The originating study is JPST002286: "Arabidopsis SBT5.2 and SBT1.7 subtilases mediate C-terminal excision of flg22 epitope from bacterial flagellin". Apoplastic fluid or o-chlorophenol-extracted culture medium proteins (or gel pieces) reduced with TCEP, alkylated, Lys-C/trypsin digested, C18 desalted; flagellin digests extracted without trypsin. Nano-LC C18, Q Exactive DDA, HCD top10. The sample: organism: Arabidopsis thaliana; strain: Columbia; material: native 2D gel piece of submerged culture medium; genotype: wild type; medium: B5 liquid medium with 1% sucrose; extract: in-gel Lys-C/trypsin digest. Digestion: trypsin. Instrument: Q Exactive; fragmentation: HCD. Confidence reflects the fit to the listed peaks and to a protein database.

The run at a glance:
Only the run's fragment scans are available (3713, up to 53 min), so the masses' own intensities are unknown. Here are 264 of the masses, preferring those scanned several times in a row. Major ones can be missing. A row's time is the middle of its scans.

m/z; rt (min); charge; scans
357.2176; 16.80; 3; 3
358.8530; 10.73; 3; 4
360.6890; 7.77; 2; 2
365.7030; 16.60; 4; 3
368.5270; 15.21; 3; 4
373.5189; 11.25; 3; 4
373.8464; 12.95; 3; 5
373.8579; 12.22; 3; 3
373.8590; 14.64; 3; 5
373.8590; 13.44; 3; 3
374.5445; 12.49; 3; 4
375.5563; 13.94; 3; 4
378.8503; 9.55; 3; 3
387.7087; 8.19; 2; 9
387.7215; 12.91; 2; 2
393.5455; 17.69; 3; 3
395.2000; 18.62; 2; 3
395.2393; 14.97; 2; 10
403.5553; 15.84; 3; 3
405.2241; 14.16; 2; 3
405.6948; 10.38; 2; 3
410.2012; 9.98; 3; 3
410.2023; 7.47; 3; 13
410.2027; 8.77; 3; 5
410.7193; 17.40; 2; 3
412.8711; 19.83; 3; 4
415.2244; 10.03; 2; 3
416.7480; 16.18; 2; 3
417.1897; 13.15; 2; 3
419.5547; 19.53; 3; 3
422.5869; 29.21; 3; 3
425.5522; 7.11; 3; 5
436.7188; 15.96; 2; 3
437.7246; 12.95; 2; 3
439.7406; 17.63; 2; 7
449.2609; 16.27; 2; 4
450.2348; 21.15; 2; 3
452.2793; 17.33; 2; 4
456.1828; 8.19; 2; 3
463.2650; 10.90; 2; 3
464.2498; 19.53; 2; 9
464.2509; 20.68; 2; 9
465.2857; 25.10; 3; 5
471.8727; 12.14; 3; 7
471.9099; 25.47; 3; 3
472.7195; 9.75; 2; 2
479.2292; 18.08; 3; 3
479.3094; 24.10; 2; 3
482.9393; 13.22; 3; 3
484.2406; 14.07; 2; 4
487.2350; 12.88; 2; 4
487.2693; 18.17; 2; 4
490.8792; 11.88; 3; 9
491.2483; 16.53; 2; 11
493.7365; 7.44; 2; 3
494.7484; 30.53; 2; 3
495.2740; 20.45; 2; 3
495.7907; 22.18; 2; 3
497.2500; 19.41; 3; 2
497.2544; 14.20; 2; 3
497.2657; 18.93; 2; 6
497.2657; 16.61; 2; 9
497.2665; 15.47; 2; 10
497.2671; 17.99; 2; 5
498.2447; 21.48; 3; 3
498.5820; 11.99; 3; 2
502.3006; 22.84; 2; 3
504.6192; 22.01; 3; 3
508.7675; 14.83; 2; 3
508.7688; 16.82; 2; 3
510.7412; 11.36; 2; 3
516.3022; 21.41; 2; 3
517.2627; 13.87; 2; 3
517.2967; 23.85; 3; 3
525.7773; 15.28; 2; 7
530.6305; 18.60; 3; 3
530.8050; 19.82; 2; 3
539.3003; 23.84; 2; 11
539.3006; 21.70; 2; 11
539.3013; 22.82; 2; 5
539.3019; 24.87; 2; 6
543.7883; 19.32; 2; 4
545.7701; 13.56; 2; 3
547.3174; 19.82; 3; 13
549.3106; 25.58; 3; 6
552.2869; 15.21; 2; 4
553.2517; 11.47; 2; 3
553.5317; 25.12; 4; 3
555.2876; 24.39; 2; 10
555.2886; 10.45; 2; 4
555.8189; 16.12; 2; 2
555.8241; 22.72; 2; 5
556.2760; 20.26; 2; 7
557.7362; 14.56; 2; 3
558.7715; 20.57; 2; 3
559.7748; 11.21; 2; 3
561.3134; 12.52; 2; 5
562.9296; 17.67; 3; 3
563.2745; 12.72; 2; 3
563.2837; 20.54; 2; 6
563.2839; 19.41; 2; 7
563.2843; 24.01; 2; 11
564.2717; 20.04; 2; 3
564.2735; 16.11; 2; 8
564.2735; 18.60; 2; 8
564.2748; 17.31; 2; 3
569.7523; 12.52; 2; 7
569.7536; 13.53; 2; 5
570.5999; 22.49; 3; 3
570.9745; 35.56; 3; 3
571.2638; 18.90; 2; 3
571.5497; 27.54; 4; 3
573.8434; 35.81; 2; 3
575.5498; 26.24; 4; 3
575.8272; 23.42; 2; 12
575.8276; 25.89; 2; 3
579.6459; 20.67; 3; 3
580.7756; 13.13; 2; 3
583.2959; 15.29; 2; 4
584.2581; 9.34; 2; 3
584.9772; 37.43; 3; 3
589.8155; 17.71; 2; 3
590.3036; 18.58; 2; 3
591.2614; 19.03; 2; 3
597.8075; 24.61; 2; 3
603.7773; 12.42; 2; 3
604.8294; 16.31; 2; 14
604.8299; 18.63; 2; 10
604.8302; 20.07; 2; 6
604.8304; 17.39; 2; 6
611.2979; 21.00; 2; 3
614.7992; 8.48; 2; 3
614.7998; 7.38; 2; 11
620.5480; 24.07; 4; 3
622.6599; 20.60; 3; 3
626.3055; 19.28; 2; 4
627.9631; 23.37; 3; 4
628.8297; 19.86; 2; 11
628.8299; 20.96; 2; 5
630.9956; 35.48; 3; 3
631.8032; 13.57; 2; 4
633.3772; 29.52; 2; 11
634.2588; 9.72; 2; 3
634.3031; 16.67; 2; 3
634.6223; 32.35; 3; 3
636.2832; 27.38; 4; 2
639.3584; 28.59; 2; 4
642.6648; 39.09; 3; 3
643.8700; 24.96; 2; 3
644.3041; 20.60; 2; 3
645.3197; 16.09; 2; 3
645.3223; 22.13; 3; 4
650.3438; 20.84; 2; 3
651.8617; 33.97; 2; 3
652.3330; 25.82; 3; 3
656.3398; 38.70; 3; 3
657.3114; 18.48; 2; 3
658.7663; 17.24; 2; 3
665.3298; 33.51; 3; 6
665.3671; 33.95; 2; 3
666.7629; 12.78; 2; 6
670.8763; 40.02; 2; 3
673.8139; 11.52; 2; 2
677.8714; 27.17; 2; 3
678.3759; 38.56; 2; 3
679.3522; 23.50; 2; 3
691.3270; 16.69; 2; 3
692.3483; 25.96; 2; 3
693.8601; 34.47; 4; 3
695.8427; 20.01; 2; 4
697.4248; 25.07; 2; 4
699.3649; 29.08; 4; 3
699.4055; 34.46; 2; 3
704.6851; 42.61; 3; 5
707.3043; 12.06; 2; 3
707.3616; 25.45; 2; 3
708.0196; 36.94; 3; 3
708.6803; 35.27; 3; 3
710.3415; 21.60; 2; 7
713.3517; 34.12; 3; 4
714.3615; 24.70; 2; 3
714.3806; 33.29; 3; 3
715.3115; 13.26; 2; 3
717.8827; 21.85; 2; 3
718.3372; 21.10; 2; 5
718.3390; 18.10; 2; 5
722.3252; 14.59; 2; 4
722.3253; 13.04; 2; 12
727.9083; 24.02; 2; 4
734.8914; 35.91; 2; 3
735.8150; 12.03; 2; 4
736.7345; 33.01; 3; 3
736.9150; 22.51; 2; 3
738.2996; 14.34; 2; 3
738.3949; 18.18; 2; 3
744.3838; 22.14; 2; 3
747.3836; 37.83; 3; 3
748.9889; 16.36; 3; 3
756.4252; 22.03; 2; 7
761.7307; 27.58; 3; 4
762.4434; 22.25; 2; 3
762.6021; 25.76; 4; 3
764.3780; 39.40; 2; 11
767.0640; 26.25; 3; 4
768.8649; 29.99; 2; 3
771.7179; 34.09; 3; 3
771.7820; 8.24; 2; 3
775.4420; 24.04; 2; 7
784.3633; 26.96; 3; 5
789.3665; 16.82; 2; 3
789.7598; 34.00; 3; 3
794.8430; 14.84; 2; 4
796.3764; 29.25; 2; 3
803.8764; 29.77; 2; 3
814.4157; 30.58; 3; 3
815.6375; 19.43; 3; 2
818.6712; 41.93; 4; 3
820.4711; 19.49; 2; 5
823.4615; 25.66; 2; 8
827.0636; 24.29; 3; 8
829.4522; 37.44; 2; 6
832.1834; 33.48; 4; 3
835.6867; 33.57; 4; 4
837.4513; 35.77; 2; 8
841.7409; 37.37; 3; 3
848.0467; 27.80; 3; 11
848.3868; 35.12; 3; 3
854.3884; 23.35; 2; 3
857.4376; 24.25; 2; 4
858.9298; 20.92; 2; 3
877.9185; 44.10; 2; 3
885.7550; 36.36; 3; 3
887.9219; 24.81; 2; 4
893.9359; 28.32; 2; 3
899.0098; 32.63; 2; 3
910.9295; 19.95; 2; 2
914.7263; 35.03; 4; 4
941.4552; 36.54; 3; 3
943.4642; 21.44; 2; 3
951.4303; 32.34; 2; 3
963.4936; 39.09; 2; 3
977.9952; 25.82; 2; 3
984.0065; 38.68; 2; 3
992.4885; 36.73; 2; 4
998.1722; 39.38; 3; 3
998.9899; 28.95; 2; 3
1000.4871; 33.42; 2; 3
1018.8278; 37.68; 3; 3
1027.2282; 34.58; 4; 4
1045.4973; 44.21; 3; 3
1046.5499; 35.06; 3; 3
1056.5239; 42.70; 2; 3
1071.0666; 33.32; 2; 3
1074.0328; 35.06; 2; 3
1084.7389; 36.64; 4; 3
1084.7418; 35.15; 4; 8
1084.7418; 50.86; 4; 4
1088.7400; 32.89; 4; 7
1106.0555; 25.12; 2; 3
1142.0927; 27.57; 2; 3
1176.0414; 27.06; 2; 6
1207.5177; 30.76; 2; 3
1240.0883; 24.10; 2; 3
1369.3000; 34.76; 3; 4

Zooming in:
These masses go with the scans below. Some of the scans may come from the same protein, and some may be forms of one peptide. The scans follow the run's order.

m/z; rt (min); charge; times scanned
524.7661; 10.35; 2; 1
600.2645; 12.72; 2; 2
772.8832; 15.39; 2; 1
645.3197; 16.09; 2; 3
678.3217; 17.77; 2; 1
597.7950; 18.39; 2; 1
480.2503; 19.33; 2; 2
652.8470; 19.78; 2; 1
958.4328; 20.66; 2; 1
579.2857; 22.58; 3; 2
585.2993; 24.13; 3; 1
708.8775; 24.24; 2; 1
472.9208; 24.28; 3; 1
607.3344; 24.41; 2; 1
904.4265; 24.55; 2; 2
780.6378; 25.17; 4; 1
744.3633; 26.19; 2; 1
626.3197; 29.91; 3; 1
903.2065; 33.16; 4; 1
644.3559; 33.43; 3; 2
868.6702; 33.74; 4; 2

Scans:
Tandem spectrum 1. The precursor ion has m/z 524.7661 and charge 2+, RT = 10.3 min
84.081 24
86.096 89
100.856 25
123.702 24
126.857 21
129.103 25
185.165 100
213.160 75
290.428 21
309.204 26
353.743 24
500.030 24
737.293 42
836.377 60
Match: VIVGSSTDDR
How sure: possible, 60%
Interpreted peaks:
84.081 24 n/a
86.096 89 imm L/I
100.856 25 n/a
123.702 24 n/a
126.857 21 n/a
129.103 25 n/a
185.165 100 a2
213.160 75 b2
290.428 21 n/a
309.204 26 n/a
353.743 24 n/a
500.030 24 n/a
737.293 42 y7
836.377 60 y8

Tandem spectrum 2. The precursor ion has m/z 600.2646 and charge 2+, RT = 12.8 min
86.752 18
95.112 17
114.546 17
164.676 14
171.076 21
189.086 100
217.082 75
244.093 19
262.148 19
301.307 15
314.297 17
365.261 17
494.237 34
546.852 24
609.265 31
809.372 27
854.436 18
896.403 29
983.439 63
Match: SESSSLDTMSR
How sure: confident, 99%
Interpreted peaks:
86.752 18 n/a
95.112 17 n/a
114.546 17 n/a
164.676 14 n/a
171.076 21 n/a
189.086 100 a2
217.082 75 b2
244.093 19 n/a
262.148 19 y2
301.307 15 n/a
314.297 17 n/a
365.261 17 n/a
494.237 34 y4
546.852 24 n/a
609.265 31 y5
809.372 27 y7
854.436 18 n/a
896.403 29 y8
983.439 63 y9

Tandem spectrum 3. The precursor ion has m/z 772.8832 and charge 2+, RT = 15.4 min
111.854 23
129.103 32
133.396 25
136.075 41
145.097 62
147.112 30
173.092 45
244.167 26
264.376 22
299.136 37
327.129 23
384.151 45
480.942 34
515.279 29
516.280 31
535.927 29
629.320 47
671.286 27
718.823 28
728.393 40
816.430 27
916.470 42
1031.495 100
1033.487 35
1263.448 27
Match: TAGNGLDTSVNGPDVK
How sure: probable, 90%
Interpreted peaks:
111.854 23 n/a
129.103 32 y1-H2O
133.396 25 n/a
136.075 41 n/a
145.097 62 a2
147.112 30 y1
173.092 45 b2
244.167 26 n/a
264.376 22 n/a
299.136 37 n/a
327.129 23 b4-NH3
384.151 45 b5-NH3
480.942 34 n/a
515.279 29 y5
516.280 31 n/a
535.927 29 n/a
629.320 47 y6
671.286 27 n/a
718.823 28 n/a
728.393 40 y7
816.430 27 n/a
916.470 42 y9
1031.495 100 y10
1033.487 35 n/a
1263.448 27 n/a

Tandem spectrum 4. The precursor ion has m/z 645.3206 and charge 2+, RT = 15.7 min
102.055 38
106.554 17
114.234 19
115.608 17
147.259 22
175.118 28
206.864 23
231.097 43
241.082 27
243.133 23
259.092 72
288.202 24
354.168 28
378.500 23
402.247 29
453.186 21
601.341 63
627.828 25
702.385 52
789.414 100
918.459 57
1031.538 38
Match: EELESTAQNLR
How sure: confident, 99%
Interpreted peaks:
102.055 38 a1
106.554 17 n/a
114.234 19 n/a
115.608 17 n/a
147.259 22 n/a
175.118 28 y1
206.864 23 n/a
231.097 43 a2
241.082 27 b2-H2O
243.133 23 int(EL)
259.092 72 b2
288.202 24 y2
354.168 28 b3-H2O
378.500 23 n/a
402.247 29 y3
453.186 21 n/a
601.341 63 y5
627.828 25 n/a
702.385 52 y6
789.414 100 y7
918.459 57 y8
1031.538 38 y9

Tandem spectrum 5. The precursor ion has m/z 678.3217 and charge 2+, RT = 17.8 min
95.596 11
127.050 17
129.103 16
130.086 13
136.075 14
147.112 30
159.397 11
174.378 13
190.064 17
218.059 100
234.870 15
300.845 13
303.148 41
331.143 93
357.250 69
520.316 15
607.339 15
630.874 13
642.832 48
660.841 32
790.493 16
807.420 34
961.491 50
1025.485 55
Match: C[+57.0215]GIAM[+15.9949]EASYPIK
How sure: probable, 95%
Interpreted peaks:
95.596 11 n/a
127.050 17 n/a
129.103 16 y1-H2O
130.086 13 y1-NH3
136.075 14 imm Y
147.112 30 y1
159.397 11 n/a
174.378 13 n/a
190.064 17 a2
218.059 100 b2
234.870 15 n/a
300.845 13 n/a
303.148 41 a3
331.143 93 b3
357.250 69 y3
520.316 15 y4
607.339 15 y5
630.874 13 n/a
642.832 48 n/a
660.841 32 n/a
790.493 16 n/a
807.420 34 y7
961.491 50 y9-CH4SO
1025.485 55 y9

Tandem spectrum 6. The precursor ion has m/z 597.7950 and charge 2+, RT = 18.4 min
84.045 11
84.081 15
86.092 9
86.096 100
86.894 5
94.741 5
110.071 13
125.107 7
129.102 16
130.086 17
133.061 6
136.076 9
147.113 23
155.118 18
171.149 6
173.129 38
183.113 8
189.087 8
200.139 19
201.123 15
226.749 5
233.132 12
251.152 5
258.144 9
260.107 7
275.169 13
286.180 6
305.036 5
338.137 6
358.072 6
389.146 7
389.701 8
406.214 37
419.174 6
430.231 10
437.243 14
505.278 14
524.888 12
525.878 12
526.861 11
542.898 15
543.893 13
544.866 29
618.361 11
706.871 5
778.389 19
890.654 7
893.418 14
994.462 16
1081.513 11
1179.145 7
Match: LSTDC[+57.0215]LVMQK
How sure: confident, 99%
Interpreted peaks:
84.045 11 imm Q-NH3
84.081 15 imm K-NH3
86.092 9 n/a
86.096 100 imm L/I
86.894 5 n/a
94.741 5 n/a
110.071 13 n/a
125.107 7 n/a
129.102 16 y1-H2O
130.086 17 y1-NH3
133.061 6 n/a
136.076 9 n/a
147.113 23 y1
155.118 18 n/a
171.149 6 n/a
173.129 38 a2
183.113 8 b2-H2O
189.087 8 int(ST)
200.139 19 n/a
201.123 15 b2
226.749 5 n/a
233.132 12 n/a
251.152 5 n/a
258.144 9 y2-NH3
260.107 7 int(MQ)
275.169 13 y2
286.180 6 n/a
305.036 5 n/a
338.137 6 n/a
358.072 6 n/a
389.146 7 int(DC[+57.0215]L)
389.701 8 y6²⁺
406.214 37 y3
419.174 6 n/a
430.231 10 n/a
437.243 14 n/a
505.278 14 y4
524.888 12 n/a
525.878 12 n/a
526.861 11 n/a
542.898 15 n/a
543.893 13 n/a
544.866 29 n/a
618.361 11 y5
706.871 5 n/a
778.389 19 y6
890.654 7 n/a
893.418 14 y7
994.462 16 y8
1081.513 11 y9
1179.145 7 n/a

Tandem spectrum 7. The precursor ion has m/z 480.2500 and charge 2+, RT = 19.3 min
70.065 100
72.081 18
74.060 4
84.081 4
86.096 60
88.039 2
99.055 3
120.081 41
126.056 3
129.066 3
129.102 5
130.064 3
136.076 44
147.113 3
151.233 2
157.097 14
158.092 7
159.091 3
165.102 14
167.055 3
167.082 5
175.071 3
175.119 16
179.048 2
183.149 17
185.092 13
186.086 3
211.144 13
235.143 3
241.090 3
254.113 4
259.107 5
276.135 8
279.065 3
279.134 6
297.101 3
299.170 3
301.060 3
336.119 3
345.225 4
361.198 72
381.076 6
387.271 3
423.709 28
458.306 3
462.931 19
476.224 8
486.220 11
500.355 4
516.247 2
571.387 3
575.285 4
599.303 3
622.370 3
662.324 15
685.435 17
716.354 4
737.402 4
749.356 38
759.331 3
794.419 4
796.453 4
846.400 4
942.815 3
Match: LPSSVDWR
How sure: confident, 99%
Interpreted peaks:
70.065 100 imm P
72.081 18 imm V
74.060 4 n/a
84.081 4 n/a
86.096 60 imm L/I
88.039 2 imm D
99.055 3 n/a
120.081 41 n/a
126.056 3 n/a
129.066 3 n/a
129.102 5 n/a
130.064 3 n/a
136.076 44 n/a
147.113 3 n/a
151.233 2 n/a
157.097 14 int(PS-CO)
158.092 7 y1-NH3
159.091 3 imm W
165.102 14 n/a
167.055 3 n/a
167.082 5 int(PS-H2O)
175.071 3 int(SS)
175.119 16 y1
179.048 2 n/a
183.149 17 a2
185.092 13 int(PS)
186.086 3 n/a
211.144 13 b2
235.143 3 n/a
241.090 3 n/a
254.113 4 n/a
259.107 5 n/a
276.135 8 n/a
279.065 3 n/a
279.134 6 n/a
297.101 3 n/a
299.170 3 n/a
301.060 3 n/a
336.119 3 n/a
345.225 4 n/a
361.198 72 y2
381.076 6 n/a
387.271 3 n/a
423.709 28 y7²⁺
458.306 3 n/a
462.931 19 n/a
476.224 8 y3
486.220 11 int(PSSVD)
500.355 4 n/a
516.247 2 n/a
571.387 3 n/a
575.285 4 n/a
599.303 3 b6
622.370 3 n/a
662.324 15 y5
685.435 17 n/a
716.354 4 n/a
737.402 4 n/a
749.356 38 y6
759.331 3 n/a
794.419 4 n/a
796.453 4 n/a
846.400 4 n/a
942.815 3 n/a

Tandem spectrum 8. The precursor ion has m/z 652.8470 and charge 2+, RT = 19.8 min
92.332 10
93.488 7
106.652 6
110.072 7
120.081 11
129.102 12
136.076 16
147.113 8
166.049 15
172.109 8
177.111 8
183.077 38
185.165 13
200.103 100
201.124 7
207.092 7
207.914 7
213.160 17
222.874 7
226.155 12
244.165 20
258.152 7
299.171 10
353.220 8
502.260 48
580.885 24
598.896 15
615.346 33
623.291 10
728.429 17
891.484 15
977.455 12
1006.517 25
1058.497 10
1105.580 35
Match: AQVDYILGSNPK
How sure: confident, 99%
Interpreted peaks:
92.332 10 n/a
93.488 7 n/a
106.652 6 n/a
110.072 7 n/a
120.081 11 n/a
129.102 12 y1-H2O
136.076 16 imm Y
147.113 8 y1
166.049 15 n/a
172.109 8 a2
177.111 8 n/a
183.077 38 b2-NH3
185.165 13 n/a
200.103 100 b2
201.124 7 n/a
207.092 7 n/a
207.914 7 n/a
213.160 17 n/a
222.874 7 n/a
226.155 12 y2-H2O
244.165 20 y2
258.152 7 n/a
299.171 10 b3
353.220 8 n/a
502.260 48 y5
580.885 24 n/a
598.896 15 n/a
615.346 33 y6
623.291 10 n/a
728.429 17 y7
891.484 15 y8
977.455 12 n/a
1006.517 25 y9
1058.497 10 n/a
1105.580 35 y10

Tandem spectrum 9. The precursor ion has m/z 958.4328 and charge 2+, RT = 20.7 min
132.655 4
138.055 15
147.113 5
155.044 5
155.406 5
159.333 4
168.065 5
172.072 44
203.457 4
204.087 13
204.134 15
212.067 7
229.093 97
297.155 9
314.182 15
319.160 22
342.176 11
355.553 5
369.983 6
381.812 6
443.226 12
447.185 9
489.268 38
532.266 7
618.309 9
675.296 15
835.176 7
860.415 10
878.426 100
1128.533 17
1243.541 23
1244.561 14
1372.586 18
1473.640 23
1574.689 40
Match: NGGITTEDSYPYEGIDGK
How sure: confident, 99%
Interpreted peaks:
132.655 4 n/a
138.055 15 n/a
147.113 5 y1
155.044 5 b2-NH3
155.406 5 n/a
159.333 4 n/a
168.065 5 n/a
172.072 44 b2
203.457 4 n/a
204.087 13 n/a
204.134 15 y2
212.067 7 b3-NH3
229.093 97 b3
297.155 9 n/a
314.182 15 a4
319.160 22 y3
342.176 11 b4
355.553 5 n/a
369.983 6 n/a
381.812 6 n/a
443.226 12 b5
447.185 9 int(PYEG)
489.268 38 y5
532.266 7 n/a
618.309 9 y6
675.296 15 int(PYEGID)
835.176 7 n/a
860.415 10 y8-H2O
878.426 100 y8
1128.533 17 y10
1243.541 23 y11
1244.561 14 n/a
1372.586 18 y12
1473.640 23 y13
1574.689 40 y14

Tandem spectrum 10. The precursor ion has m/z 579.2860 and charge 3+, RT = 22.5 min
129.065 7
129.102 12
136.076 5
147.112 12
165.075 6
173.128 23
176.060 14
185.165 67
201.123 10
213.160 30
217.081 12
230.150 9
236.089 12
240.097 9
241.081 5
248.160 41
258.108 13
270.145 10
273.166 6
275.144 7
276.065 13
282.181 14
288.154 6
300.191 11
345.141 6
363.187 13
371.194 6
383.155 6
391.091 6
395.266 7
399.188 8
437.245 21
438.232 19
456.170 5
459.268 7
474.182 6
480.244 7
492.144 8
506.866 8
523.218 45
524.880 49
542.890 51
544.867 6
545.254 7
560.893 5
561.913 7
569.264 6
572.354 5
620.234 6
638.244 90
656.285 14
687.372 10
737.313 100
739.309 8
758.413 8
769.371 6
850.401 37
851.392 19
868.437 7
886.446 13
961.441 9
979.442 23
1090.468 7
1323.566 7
Match: LVSLSEQELVDC[+57.0215]DTK
How sure: confident, 99%
Interpreted peaks:
129.065 7 n/a
129.102 12 y1-H2O
136.076 5 n/a
147.112 12 y1
165.075 6 n/a
173.128 23 int(SL-CO)
176.060 14 n/a
185.165 67 a2
201.123 10 int(SL)
213.160 30 b2
217.081 12 int(SE)
230.150 9 y2-H2O
236.089 12 n/a
240.097 9 int(EQ-H2O)
241.081 5 n/a
248.160 41 y2
258.108 13 int(EQ)
270.145 10 int(SLS-H2O)
273.166 6 n/a
275.144 7 n/a
276.065 13 int(DC[+57.0215])
282.181 14 b3-H2O
288.154 6 int(SLS)
300.191 11 b3
345.141 6 int(SEQ)
363.187 13 y3
371.194 6 int(QEL)
383.155 6 n/a
391.091 6 int(DC[+57.0215]D)
395.266 7 b4-H2O
399.188 8 n/a
437.245 21 n/a
438.232 19 n/a
456.170 5 n/a
459.268 7 n/a
474.182 6 int(SEQE)
480.244 7 n/a
492.144 8 n/a
506.866 8 n/a
523.218 45 y4
524.880 49 n/a
542.890 51 n/a
544.867 6 n/a
545.254 7 y9-H2O²⁺
560.893 5 n/a
561.913 7 n/a
569.264 6 n/a
572.354 5 n/a
620.234 6 y5-H2O
638.244 90 y5
656.285 14 n/a
687.372 10 n/a
737.313 100 y6
739.309 8 n/a
758.413 8 n/a
769.371 6 n/a
850.401 37 y7
851.392 19 n/a
868.437 7 b8-H2O
886.446 13 b8
961.441 9 n/a
979.442 23 y8
1090.468 7 y9-NH3
1323.566 7 y11

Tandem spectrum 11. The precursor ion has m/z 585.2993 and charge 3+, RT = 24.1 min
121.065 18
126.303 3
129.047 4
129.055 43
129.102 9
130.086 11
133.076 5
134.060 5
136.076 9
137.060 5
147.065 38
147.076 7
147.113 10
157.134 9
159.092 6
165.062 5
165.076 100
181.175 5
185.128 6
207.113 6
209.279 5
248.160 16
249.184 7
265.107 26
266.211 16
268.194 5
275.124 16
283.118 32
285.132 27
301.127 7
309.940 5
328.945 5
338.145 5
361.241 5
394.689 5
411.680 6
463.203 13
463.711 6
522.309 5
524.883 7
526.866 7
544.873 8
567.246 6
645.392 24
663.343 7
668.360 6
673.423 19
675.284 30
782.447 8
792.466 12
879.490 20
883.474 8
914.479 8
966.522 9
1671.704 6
Match: HHSTPDLSSFANVLTK
How sure: confident, 99%
Interpreted peaks:
121.065 18 n/a
126.303 3 n/a
129.047 4 n/a
129.055 43 n/a
129.102 9 y1-H2O
130.086 11 y1-NH3
133.076 5 n/a
134.060 5 n/a
136.076 9 n/a
137.060 5 n/a
147.065 38 n/a
147.076 7 n/a
147.113 10 y1
157.134 9 n/a
159.092 6 n/a
165.062 5 n/a
165.076 100 n/a
181.175 5 n/a
185.128 6 n/a
207.113 6 n/a
209.279 5 n/a
248.160 16 y2
249.184 7 n/a
265.107 26 n/a
266.211 16 n/a
268.194 5 n/a
275.124 16 b2
283.118 32 n/a
285.132 27 n/a
301.127 7 n/a
309.940 5 n/a
328.945 5 n/a
338.145 5 b6²⁺
361.241 5 y3
394.689 5 b7²⁺
411.680 6 n/a
463.203 13 b4
463.711 6 n/a
522.309 5 n/a
524.883 7 n/a
526.866 7 n/a
544.873 8 n/a
567.246 6 n/a
645.392 24 y6
663.343 7 n/a
668.360 6 n/a
673.423 19 n/a
675.284 30 b6
782.447 8 n/a
792.466 12 y7
879.490 20 y8
883.474 8 n/a
914.479 8 n/a
966.522 9 y9
1671.704 6 n/a

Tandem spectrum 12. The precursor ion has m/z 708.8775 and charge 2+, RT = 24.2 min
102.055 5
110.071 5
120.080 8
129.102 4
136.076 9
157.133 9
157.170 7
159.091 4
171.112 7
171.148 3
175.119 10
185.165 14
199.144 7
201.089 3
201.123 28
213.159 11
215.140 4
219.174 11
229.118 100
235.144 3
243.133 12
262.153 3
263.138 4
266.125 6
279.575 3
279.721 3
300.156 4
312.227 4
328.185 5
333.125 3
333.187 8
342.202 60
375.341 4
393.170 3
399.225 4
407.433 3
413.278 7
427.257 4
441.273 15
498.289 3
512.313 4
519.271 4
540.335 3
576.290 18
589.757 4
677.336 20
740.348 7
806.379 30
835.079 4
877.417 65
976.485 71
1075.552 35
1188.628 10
Match: VEIVVAETGWASR
How sure: confident, 99%
Interpreted peaks:
102.055 5 imm E
110.071 5 n/a
120.080 8 n/a
129.102 4 n/a
136.076 9 n/a
157.133 9 n/a
157.170 7 n/a
159.091 4 imm W
171.112 7 int(VA)
171.148 3 int(VV-CO)
175.119 10 y1
185.165 14 int(IV-CO)
199.144 7 int(VV)
201.089 3 int(AE)
201.123 28 a2
213.159 11 int(IV)
215.140 4 int(EI-CO)
219.174 11 n/a
229.118 100 b2
235.144 3 n/a
243.133 12 int(EI)
262.153 3 y2
263.138 4 n/a
266.125 6 n/a
279.575 3 n/a
279.721 3 n/a
300.156 4 int(VAE)
312.227 4 int(IVV)
328.185 5 n/a
333.125 3 n/a
333.187 8 y3
342.202 60 b3
375.341 4 n/a
393.170 3 n/a
399.225 4 int(VVAE)
407.433 3 n/a
413.278 7 a4
427.257 4 n/a
441.273 15 b4
498.289 3 n/a
512.313 4 n/a
519.271 4 y4
540.335 3 b5
576.290 18 y5
589.757 4 n/a
677.336 20 y6
740.348 7 n/a
806.379 30 y7
835.079 4 n/a
877.417 65 y8
976.485 71 y9
1075.552 35 y10
1188.628 10 y11

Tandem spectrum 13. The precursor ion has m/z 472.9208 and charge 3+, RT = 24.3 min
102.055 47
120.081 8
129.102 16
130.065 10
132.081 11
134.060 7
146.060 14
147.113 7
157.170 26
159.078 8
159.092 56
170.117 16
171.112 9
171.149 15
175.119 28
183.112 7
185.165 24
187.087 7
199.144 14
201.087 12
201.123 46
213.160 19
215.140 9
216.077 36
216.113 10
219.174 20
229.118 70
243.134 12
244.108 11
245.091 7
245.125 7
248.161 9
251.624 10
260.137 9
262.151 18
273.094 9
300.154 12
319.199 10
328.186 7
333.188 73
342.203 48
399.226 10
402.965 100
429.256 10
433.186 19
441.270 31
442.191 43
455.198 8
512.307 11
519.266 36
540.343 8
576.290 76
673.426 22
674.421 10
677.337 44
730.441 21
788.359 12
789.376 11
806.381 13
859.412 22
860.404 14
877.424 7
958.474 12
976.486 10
The same neutral mass as scan 12, in a different charge state and at about the same time. Recurring here: that scan's y2, y3, y4, y5, y6, y7, y8 and y9.
Match: VEIVVAETGWASR
How sure: confident, 99%
Interpreted peaks:
102.055 47 imm E
120.081 8 n/a
129.102 16 n/a
130.065 10 n/a
132.081 11 n/a
134.060 7 n/a
146.060 14 n/a
147.113 7 n/a
157.170 26 n/a
159.078 8 int(TG)
159.092 56 imm W
170.117 16 n/a
171.112 9 int(VA)
171.149 15 int(VV-CO)
175.119 28 y1
183.112 7 n/a
185.165 24 int(IV-CO)
187.087 7 n/a
199.144 14 int(VV)
201.087 12 int(AE)
201.123 46 a2
213.160 19 int(IV)
215.140 9 int(EI-CO)
216.077 36 n/a
216.113 10 int(GW-CO)
219.174 20 n/a
229.118 70 b2
243.134 12 int(EI)
244.108 11 int(GW)
245.091 7 n/a
245.125 7 y2-NH3
248.161 9 n/a
251.624 10 y4-NH3²⁺
260.137 9 y4²⁺
262.151 18 y2
273.094 9 n/a
300.154 12 int(VAE)
319.199 10 n/a
328.186 7 n/a
333.188 73 y3
342.203 48 b3
399.226 10 int(VVAE)
402.965 100 n/a
429.256 10 n/a
433.186 19 n/a
441.270 31 b4
442.191 43 n/a
455.198 8 n/a
512.307 11 n/a
519.266 36 y4
540.343 8 b5
576.290 76 y5
673.426 22 n/a
674.421 10 n/a
677.337 44 y6
730.441 21 n/a
788.359 12 n/a
789.376 11 n/a
806.381 13 y7
859.412 22 y8-H2O
860.404 14 n/a
877.424 7 y8
958.474 12 y9-H2O
976.486 10 y9

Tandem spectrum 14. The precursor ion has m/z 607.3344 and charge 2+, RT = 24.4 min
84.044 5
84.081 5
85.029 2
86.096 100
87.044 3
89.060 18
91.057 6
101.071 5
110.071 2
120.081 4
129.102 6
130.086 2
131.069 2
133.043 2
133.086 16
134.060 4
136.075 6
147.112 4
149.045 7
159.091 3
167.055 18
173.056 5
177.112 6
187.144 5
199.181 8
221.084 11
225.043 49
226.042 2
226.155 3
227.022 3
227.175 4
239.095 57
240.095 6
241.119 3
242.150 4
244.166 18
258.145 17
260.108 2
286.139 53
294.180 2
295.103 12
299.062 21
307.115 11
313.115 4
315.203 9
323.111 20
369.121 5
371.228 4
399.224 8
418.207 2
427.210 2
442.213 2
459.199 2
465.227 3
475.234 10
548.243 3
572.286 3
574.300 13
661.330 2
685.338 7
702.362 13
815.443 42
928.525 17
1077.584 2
Match: DGLILQVC[+57.0215]APK
How sure: confident, 99%
Interpreted peaks:
84.044 5 imm Q-NH3
84.081 5 imm K-NH3
85.029 2 n/a
86.096 100 imm L/I
87.044 3 n/a
89.060 18 n/a
91.057 6 n/a
101.071 5 imm Q
110.071 2 n/a
120.081 4 n/a
129.102 6 y1-H2O
130.086 2 y1-NH3
131.069 2 n/a
133.043 2 imm C(cam)
133.086 16 n/a
134.060 4 n/a
136.075 6 n/a
147.112 4 y1
149.045 7 n/a
159.091 3 n/a
167.055 18 n/a
173.056 5 b2
177.112 6 n/a
187.144 5 n/a
199.181 8 int(LI-CO)
221.084 11 n/a
225.043 49 n/a
226.042 2 n/a
226.155 3 y2-H2O
227.022 3 n/a
227.175 4 int(LI)
239.095 57 n/a
240.095 6 n/a
241.119 3 n/a
242.150 4 int(LQ)
244.166 18 y2
258.145 17 a3
260.108 2 int(VC[+57.0215])
286.139 53 b3
294.180 2 n/a
295.103 12 n/a
299.062 21 n/a
307.115 11 n/a
313.115 4 n/a
315.203 9 y3
323.111 20 n/a
369.121 5 n/a
371.228 4 a4
399.224 8 b4
418.207 2 n/a
427.210 2 n/a
442.213 2 n/a
459.199 2 int(QVC[+57.0215]A)
465.227 3 n/a
475.234 10 y4
548.243 3 n/a
572.286 3 n/a
574.300 13 y5
661.330 2 n/a
685.338 7 y6-NH3
702.362 13 y6
815.443 42 y7
928.525 17 y8
1077.584 2 n/a

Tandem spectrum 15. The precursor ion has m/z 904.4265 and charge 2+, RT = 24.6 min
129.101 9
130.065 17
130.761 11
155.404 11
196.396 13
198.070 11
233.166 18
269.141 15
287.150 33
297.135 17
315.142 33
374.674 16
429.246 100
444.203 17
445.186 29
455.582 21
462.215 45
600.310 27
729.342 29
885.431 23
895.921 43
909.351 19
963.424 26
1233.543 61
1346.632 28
Match: QWFISTC[+57.0215]GVEGNPGQK
How sure: probable, 90%
Interpreted peaks:
129.101 9 y1-H2O
130.065 17 n/a
130.761 11 n/a
155.404 11 n/a
196.396 13 n/a
198.070 11 n/a
233.166 18 n/a
269.141 15 n/a
287.150 33 a2
297.135 17 b2-H2O
315.142 33 b2
374.674 16 n/a
429.246 100 y4
444.203 17 b3-H2O
445.186 29 b3-NH3
455.582 21 n/a
462.215 45 b3
600.310 27 y6
729.342 29 y7
885.431 23 y9
895.921 43 precursor-NH3²⁺
909.351 19 n/a
963.424 26 n/a
1233.543 61 y12
1346.632 28 y13

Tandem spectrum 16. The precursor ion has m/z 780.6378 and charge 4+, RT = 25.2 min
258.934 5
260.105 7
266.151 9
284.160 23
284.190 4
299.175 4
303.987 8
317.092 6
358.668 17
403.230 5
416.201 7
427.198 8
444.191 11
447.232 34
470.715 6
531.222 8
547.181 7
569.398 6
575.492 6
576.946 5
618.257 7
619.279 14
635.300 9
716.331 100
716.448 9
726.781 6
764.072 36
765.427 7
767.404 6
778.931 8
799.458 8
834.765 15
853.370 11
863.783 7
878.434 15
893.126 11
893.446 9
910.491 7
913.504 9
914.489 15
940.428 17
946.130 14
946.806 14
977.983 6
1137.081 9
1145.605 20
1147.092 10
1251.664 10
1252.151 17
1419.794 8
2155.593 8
Match: SPVC[+57.0215]SSPDPNLNYRPVIGILSHPGDGASGR
How sure: probable, 90%
Interpreted peaks:
258.934 5 n/a
260.105 7 int(VC[+57.0215])
266.151 9 b3-H2O
284.160 23 b3
284.190 4 n/a
299.175 4 n/a
303.987 8 n/a
317.092 6 n/a
358.668 17 y8²⁺
403.230 5 n/a
416.201 7 n/a
427.198 8 y9²⁺
444.191 11 b4
447.232 34 y5
470.715 6 y10²⁺
531.222 8 b5
547.181 7 n/a
569.398 6 n/a
575.492 6 n/a
576.946 5 n/a
618.257 7 b6
619.279 14 y7
635.300 9 n/a
716.331 100 y8
716.448 9 n/a
726.781 6 n/a
764.072 36 y22³⁺
765.427 7 n/a
767.404 6 n/a
778.931 8 n/a
799.458 8 n/a
834.765 15 y24³⁺
853.370 11 n/a
863.783 7 y25³⁺
878.434 15 n/a
893.126 11 n/a
893.446 9 n/a
910.491 7 n/a
913.504 9 n/a
914.489 15 n/a
940.428 17 y10
946.130 14 y27³⁺
946.806 14 n/a
977.983 6 n/a
1137.081 9 y22-NH3²⁺
1145.605 20 y22²⁺
1147.092 10 n/a
1251.664 10 n/a
1252.151 17 n/a
1419.794 8 n/a
2155.593 8 n/a

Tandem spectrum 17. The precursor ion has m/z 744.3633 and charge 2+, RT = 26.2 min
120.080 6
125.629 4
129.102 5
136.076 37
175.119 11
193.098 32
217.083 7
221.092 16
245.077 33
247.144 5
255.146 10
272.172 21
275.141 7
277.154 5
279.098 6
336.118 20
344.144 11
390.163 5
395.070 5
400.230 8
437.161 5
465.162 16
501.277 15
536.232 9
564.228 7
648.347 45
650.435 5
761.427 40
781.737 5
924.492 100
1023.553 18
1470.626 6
Match: GYDEVYIFTQPR
How sure: confident, 99%
Interpreted peaks:
120.080 6 imm F
125.629 4 n/a
129.102 5 n/a
136.076 37 imm Y
175.119 11 y1
193.098 32 a2
217.083 7 int(DE-CO)
221.092 16 b2
245.077 33 int(DE)
247.144 5 n/a
255.146 10 y2-NH3
272.172 21 y2
275.141 7 n/a
277.154 5 int(YI)
279.098 6 int(YD)
336.118 20 b3
344.144 11 int(DEV)
390.163 5 n/a
395.070 5 n/a
400.230 8 y3
437.161 5 n/a
465.162 16 b4
501.277 15 y4
536.232 9 a5
564.228 7 b5
648.347 45 y5
650.435 5 n/a
761.427 40 y6
781.737 5 n/a
924.492 100 y7
1023.553 18 y8
1470.626 6 n/a

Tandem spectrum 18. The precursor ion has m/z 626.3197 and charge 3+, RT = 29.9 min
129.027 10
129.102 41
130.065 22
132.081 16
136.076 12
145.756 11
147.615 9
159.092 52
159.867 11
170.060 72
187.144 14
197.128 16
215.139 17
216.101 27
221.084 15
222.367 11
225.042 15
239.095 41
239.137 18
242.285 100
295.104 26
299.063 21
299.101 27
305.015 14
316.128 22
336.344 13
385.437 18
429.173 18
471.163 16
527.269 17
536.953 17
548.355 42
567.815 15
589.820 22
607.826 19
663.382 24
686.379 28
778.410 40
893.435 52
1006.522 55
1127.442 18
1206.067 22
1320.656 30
Match: WEQIADKLDDDLFIR
How sure: confident, 99%
Interpreted peaks:
129.027 10 n/a
129.102 41 n/a
130.065 22 n/a
132.081 16 n/a
136.076 12 n/a
145.756 11 n/a
147.615 9 n/a
159.092 52 imm W
159.867 11 n/a
170.060 72 n/a
187.144 14 n/a
197.128 16 n/a
215.139 17 n/a
216.101 27 n/a
221.084 15 n/a
222.367 11 n/a
225.042 15 n/a
239.095 41 n/a
239.137 18 n/a
242.285 100 n/a
295.104 26 n/a
299.063 21 n/a
299.101 27 n/a
305.015 14 n/a
316.128 22 b2
336.344 13 n/a
385.437 18 n/a
429.173 18 n/a
471.163 16 n/a
527.269 17 n/a
536.953 17 n/a
548.355 42 y4
567.815 15 y9²⁺
589.820 22 n/a
607.826 19 n/a
663.382 24 y5
686.379 28 n/a
778.410 40 y6
893.435 52 y7
1006.522 55 y8
1127.442 18 n/a
1206.067 22 n/a
1320.656 30 n/a

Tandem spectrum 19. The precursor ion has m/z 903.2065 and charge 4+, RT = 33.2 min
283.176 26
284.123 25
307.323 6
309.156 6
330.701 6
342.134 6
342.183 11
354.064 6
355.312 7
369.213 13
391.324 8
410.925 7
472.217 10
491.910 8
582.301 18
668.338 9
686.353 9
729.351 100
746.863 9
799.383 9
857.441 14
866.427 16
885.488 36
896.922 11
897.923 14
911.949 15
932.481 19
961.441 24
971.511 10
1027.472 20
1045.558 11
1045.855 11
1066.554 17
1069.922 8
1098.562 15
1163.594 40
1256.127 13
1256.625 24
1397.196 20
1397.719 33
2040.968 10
Match: SMVGTPLMPGKPVDTYIFALYDENLKPGPSSER
How sure: possible, 60%
Interpreted peaks:
283.176 26 int(PGK)
284.123 25 n/a
307.323 6 n/a
309.156 6 n/a
330.701 6 n/a
342.134 6 n/a
342.183 11 int(PLM)
354.064 6 n/a
355.312 7 n/a
369.213 13 int(GTPL)
391.324 8 n/a
410.925 7 n/a
472.217 10 n/a
491.910 8 n/a
582.301 18 n/a
668.338 9 b7-H2O
686.353 9 b7
729.351 100 y7
746.863 9 n/a
799.383 9 b8-H2O
857.441 14 y8
866.427 16 n/a
885.488 36 n/a
896.922 11 n/a
897.923 14 n/a
911.949 15 y16²⁺
932.481 19 n/a
961.441 24 n/a
971.511 10 n/a
1027.472 20 n/a
1045.558 11 n/a
1045.855 11 n/a
1066.554 17 y10-H2O
1069.922 8 n/a
1098.562 15 n/a
1163.594 40 n/a
1256.127 13 y22²⁺
1256.625 24 y22²⁺ M+1
1397.196 20 y25²⁺
1397.719 33 n/a
2040.968 10 n/a

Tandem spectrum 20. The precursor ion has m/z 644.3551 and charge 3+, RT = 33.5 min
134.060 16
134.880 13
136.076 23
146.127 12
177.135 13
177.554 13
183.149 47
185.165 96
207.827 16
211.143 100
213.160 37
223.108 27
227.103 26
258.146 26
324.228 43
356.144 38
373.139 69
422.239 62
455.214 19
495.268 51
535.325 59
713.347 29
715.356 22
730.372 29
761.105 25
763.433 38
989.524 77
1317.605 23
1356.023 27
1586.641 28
Match: VIPLIYNEPEEVLFQK
How sure: probable, 90%
Interpreted peaks:
134.060 16 n/a
134.880 13 n/a
136.076 23 imm Y
146.127 12 n/a
177.135 13 n/a
177.554 13 n/a
183.149 47 int(IP-CO)
185.165 96 a2
207.827 16 n/a
211.143 100 int(IP)
213.160 37 b2
223.108 27 n/a
227.103 26 int(EP)
258.146 26 y2-NH3
324.228 43 int(IPL)
356.144 38 int(EPE)
373.139 69 n/a
422.239 62 y3
455.214 19 int(PEEV)
495.268 51 y8²⁺
535.325 59 y4
713.347 29 n/a
715.356 22 n/a
730.372 29 int(PLIYNE)
761.105 25 n/a
763.433 38 y6
989.524 77 y8
1317.605 23 n/a
1356.023 27 n/a
1586.641 28 n/a

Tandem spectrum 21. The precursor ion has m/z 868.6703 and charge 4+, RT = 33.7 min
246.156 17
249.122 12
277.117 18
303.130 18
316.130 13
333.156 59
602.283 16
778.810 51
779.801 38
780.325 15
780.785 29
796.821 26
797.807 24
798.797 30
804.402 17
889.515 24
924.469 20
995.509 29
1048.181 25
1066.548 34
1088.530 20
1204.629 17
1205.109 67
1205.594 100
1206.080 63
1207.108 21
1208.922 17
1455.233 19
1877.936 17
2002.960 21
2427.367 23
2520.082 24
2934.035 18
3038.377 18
Match: NAFEWGSSAIPHSEDAIQVTQHAASYLVSEAR
How sure: possible, 60%
Interpreted peaks:
246.156 17 y2
249.122 12 n/a
277.117 18 n/a
303.130 18 int(GSSA)
316.130 13 b3-NH3
333.156 59 b3
602.283 16 n/a
778.810 51 n/a
779.801 38 n/a
780.325 15 n/a
780.785 29 n/a
796.821 26 n/a
797.807 24 n/a
798.797 30 n/a
804.402 17 n/a
889.515 24 n/a
924.469 20 y8
995.509 29 y9
1048.181 25 n/a
1066.548 34 y10
1088.530 20 n/a
1204.629 17 n/a
1205.109 67 y22²⁺
1205.594 100 n/a
1206.080 63 n/a
1207.108 21 n/a
1208.922 17 n/a
1455.233 19 n/a
1877.936 17 n/a
2002.960 21 n/a
2427.367 23 n/a
2520.082 24 n/a
2934.035 18 n/a
3038.377 18 n/a

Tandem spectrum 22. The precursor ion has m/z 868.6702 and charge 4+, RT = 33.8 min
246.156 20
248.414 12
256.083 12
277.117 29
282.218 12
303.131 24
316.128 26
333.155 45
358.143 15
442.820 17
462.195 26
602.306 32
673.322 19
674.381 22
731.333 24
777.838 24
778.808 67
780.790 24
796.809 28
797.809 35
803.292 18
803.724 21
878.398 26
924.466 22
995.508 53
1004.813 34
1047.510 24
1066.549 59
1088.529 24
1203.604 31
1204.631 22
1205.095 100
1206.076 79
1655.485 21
Match: NAFEWGSSAIPHSEDAIQVTQHAASYLVSEAR
How sure: probable, 90%
Interpreted peaks:
246.156 20 y2
248.414 12 n/a
256.083 12 n/a
277.117 29 int(FE)
282.218 12 n/a
303.131 24 n/a
316.128 26 b3-NH3
333.155 45 b3
358.143 15 n/a
442.820 17 n/a
462.195 26 b4
602.306 32 y11²⁺
673.322 19 n/a
674.381 22 y6
731.333 24 n/a
777.838 24 n/a
778.808 67 n/a
780.790 24 n/a
796.809 28 n/a
797.809 35 n/a
803.292 18 n/a
803.724 21 y22³⁺
878.398 26 n/a
924.466 22 y8
995.508 53 y9
1004.813 34 n/a
1047.510 24 n/a
1066.549 59 y10
1088.529 24 n/a
1203.604 31 y11
1204.631 22 n/a
1205.095 100 y22²⁺
1206.076 79 n/a
1655.485 21 n/a

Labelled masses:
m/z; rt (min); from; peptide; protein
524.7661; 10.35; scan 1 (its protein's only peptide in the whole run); VIVGSSTDDR (uncertain); CWINV3, if the peptide is right (rests on one peptide)
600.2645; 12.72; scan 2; SESSSLDTMSR; C7A10.410
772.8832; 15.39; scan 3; TAGNGLDTSVNGPDVK; BFRUCT4
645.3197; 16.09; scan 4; EELESTAQNLR; MEE23
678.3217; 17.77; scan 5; C[+57.0215]GIAM[+15.9949]EASYPIK; CEP2 (or a close relative)
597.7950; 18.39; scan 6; LSTDC[+57.0215]LVMQK; GGH1
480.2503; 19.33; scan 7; LPSSVDWR; CEP2
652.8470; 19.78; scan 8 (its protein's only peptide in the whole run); AQVDYILGSNPK; At2g44570 (rests on one peptide)
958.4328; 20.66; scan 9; NGGITTEDSYPYEGIDGK; CEP2
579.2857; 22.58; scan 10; LVSLSEQELVDC[+57.0215]DTK; CEP2
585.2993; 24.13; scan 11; HHSTPDLSSFANVLTK; At5g19240
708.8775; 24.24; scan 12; VEIVVAETGWASR; At4g34480
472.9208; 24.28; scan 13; VEIVVAETGWASR; At4g34480
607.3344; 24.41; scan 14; DGLILQVC[+57.0215]APK; At5g19240
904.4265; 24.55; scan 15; QWFISTC[+57.0215]GVEGNPGQK; KTI5
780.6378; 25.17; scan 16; SPVC[+57.0215]SSPDPNLNYRPVIGILSHPGDGASGR; GGH1
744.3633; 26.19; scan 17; GYDEVYIFTQPR; GGH1
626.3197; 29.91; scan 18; WEQIADKLDDDLFIR; MEE23
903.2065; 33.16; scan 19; SMVGTPLMPGKPVDTYIFALYDENLKPGPSSER (uncertain); At4g34480, if the peptide is right
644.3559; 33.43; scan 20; VIPLIYNEPEEVLFQK; GGH1
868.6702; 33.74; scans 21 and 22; NAFEWGSSAIPHSEDAIQVTQHAASYLVSEAR; GGH1

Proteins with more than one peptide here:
- Scans 4 and 18: 2 peptides of Monolignol oxidoreductase AtBBE-like 15 (MEE23, O64743, Arabidopsis thaliana). These scans cover residues 63-73 and 278-292 of its 532 residues.
- Scans 5, 7, 9 and 10: 4 peptides of KDEL-tailed cysteine endopeptidase CEP2 (CEP2, Q9STL4, Arabidopsis thaliana). These scans cover residues 128-135, 172-186, 206-223 and 333-344 of its 361 residues. 1 of the peptides could also come from a close relative.
- Scans 6, 16, 17, 20 and 22: 5 peptides of Gamma-glutamyl hydrolase 1 (GGH1, Q9SYL6, Arabidopsis thaliana). These scans cover residues 41-70, 95-110, 209-218, 273-304 and 334-345 of its 348 residues. Scan 21 may belong here too.
- Scans 11 and 14: 2 peptides of Uncharacterized GPI-anchored protein At5g19240 (At5g19240, Q84VZ5, Arabidopsis thaliana). These scans cover residues 106-132 of its 199 residues.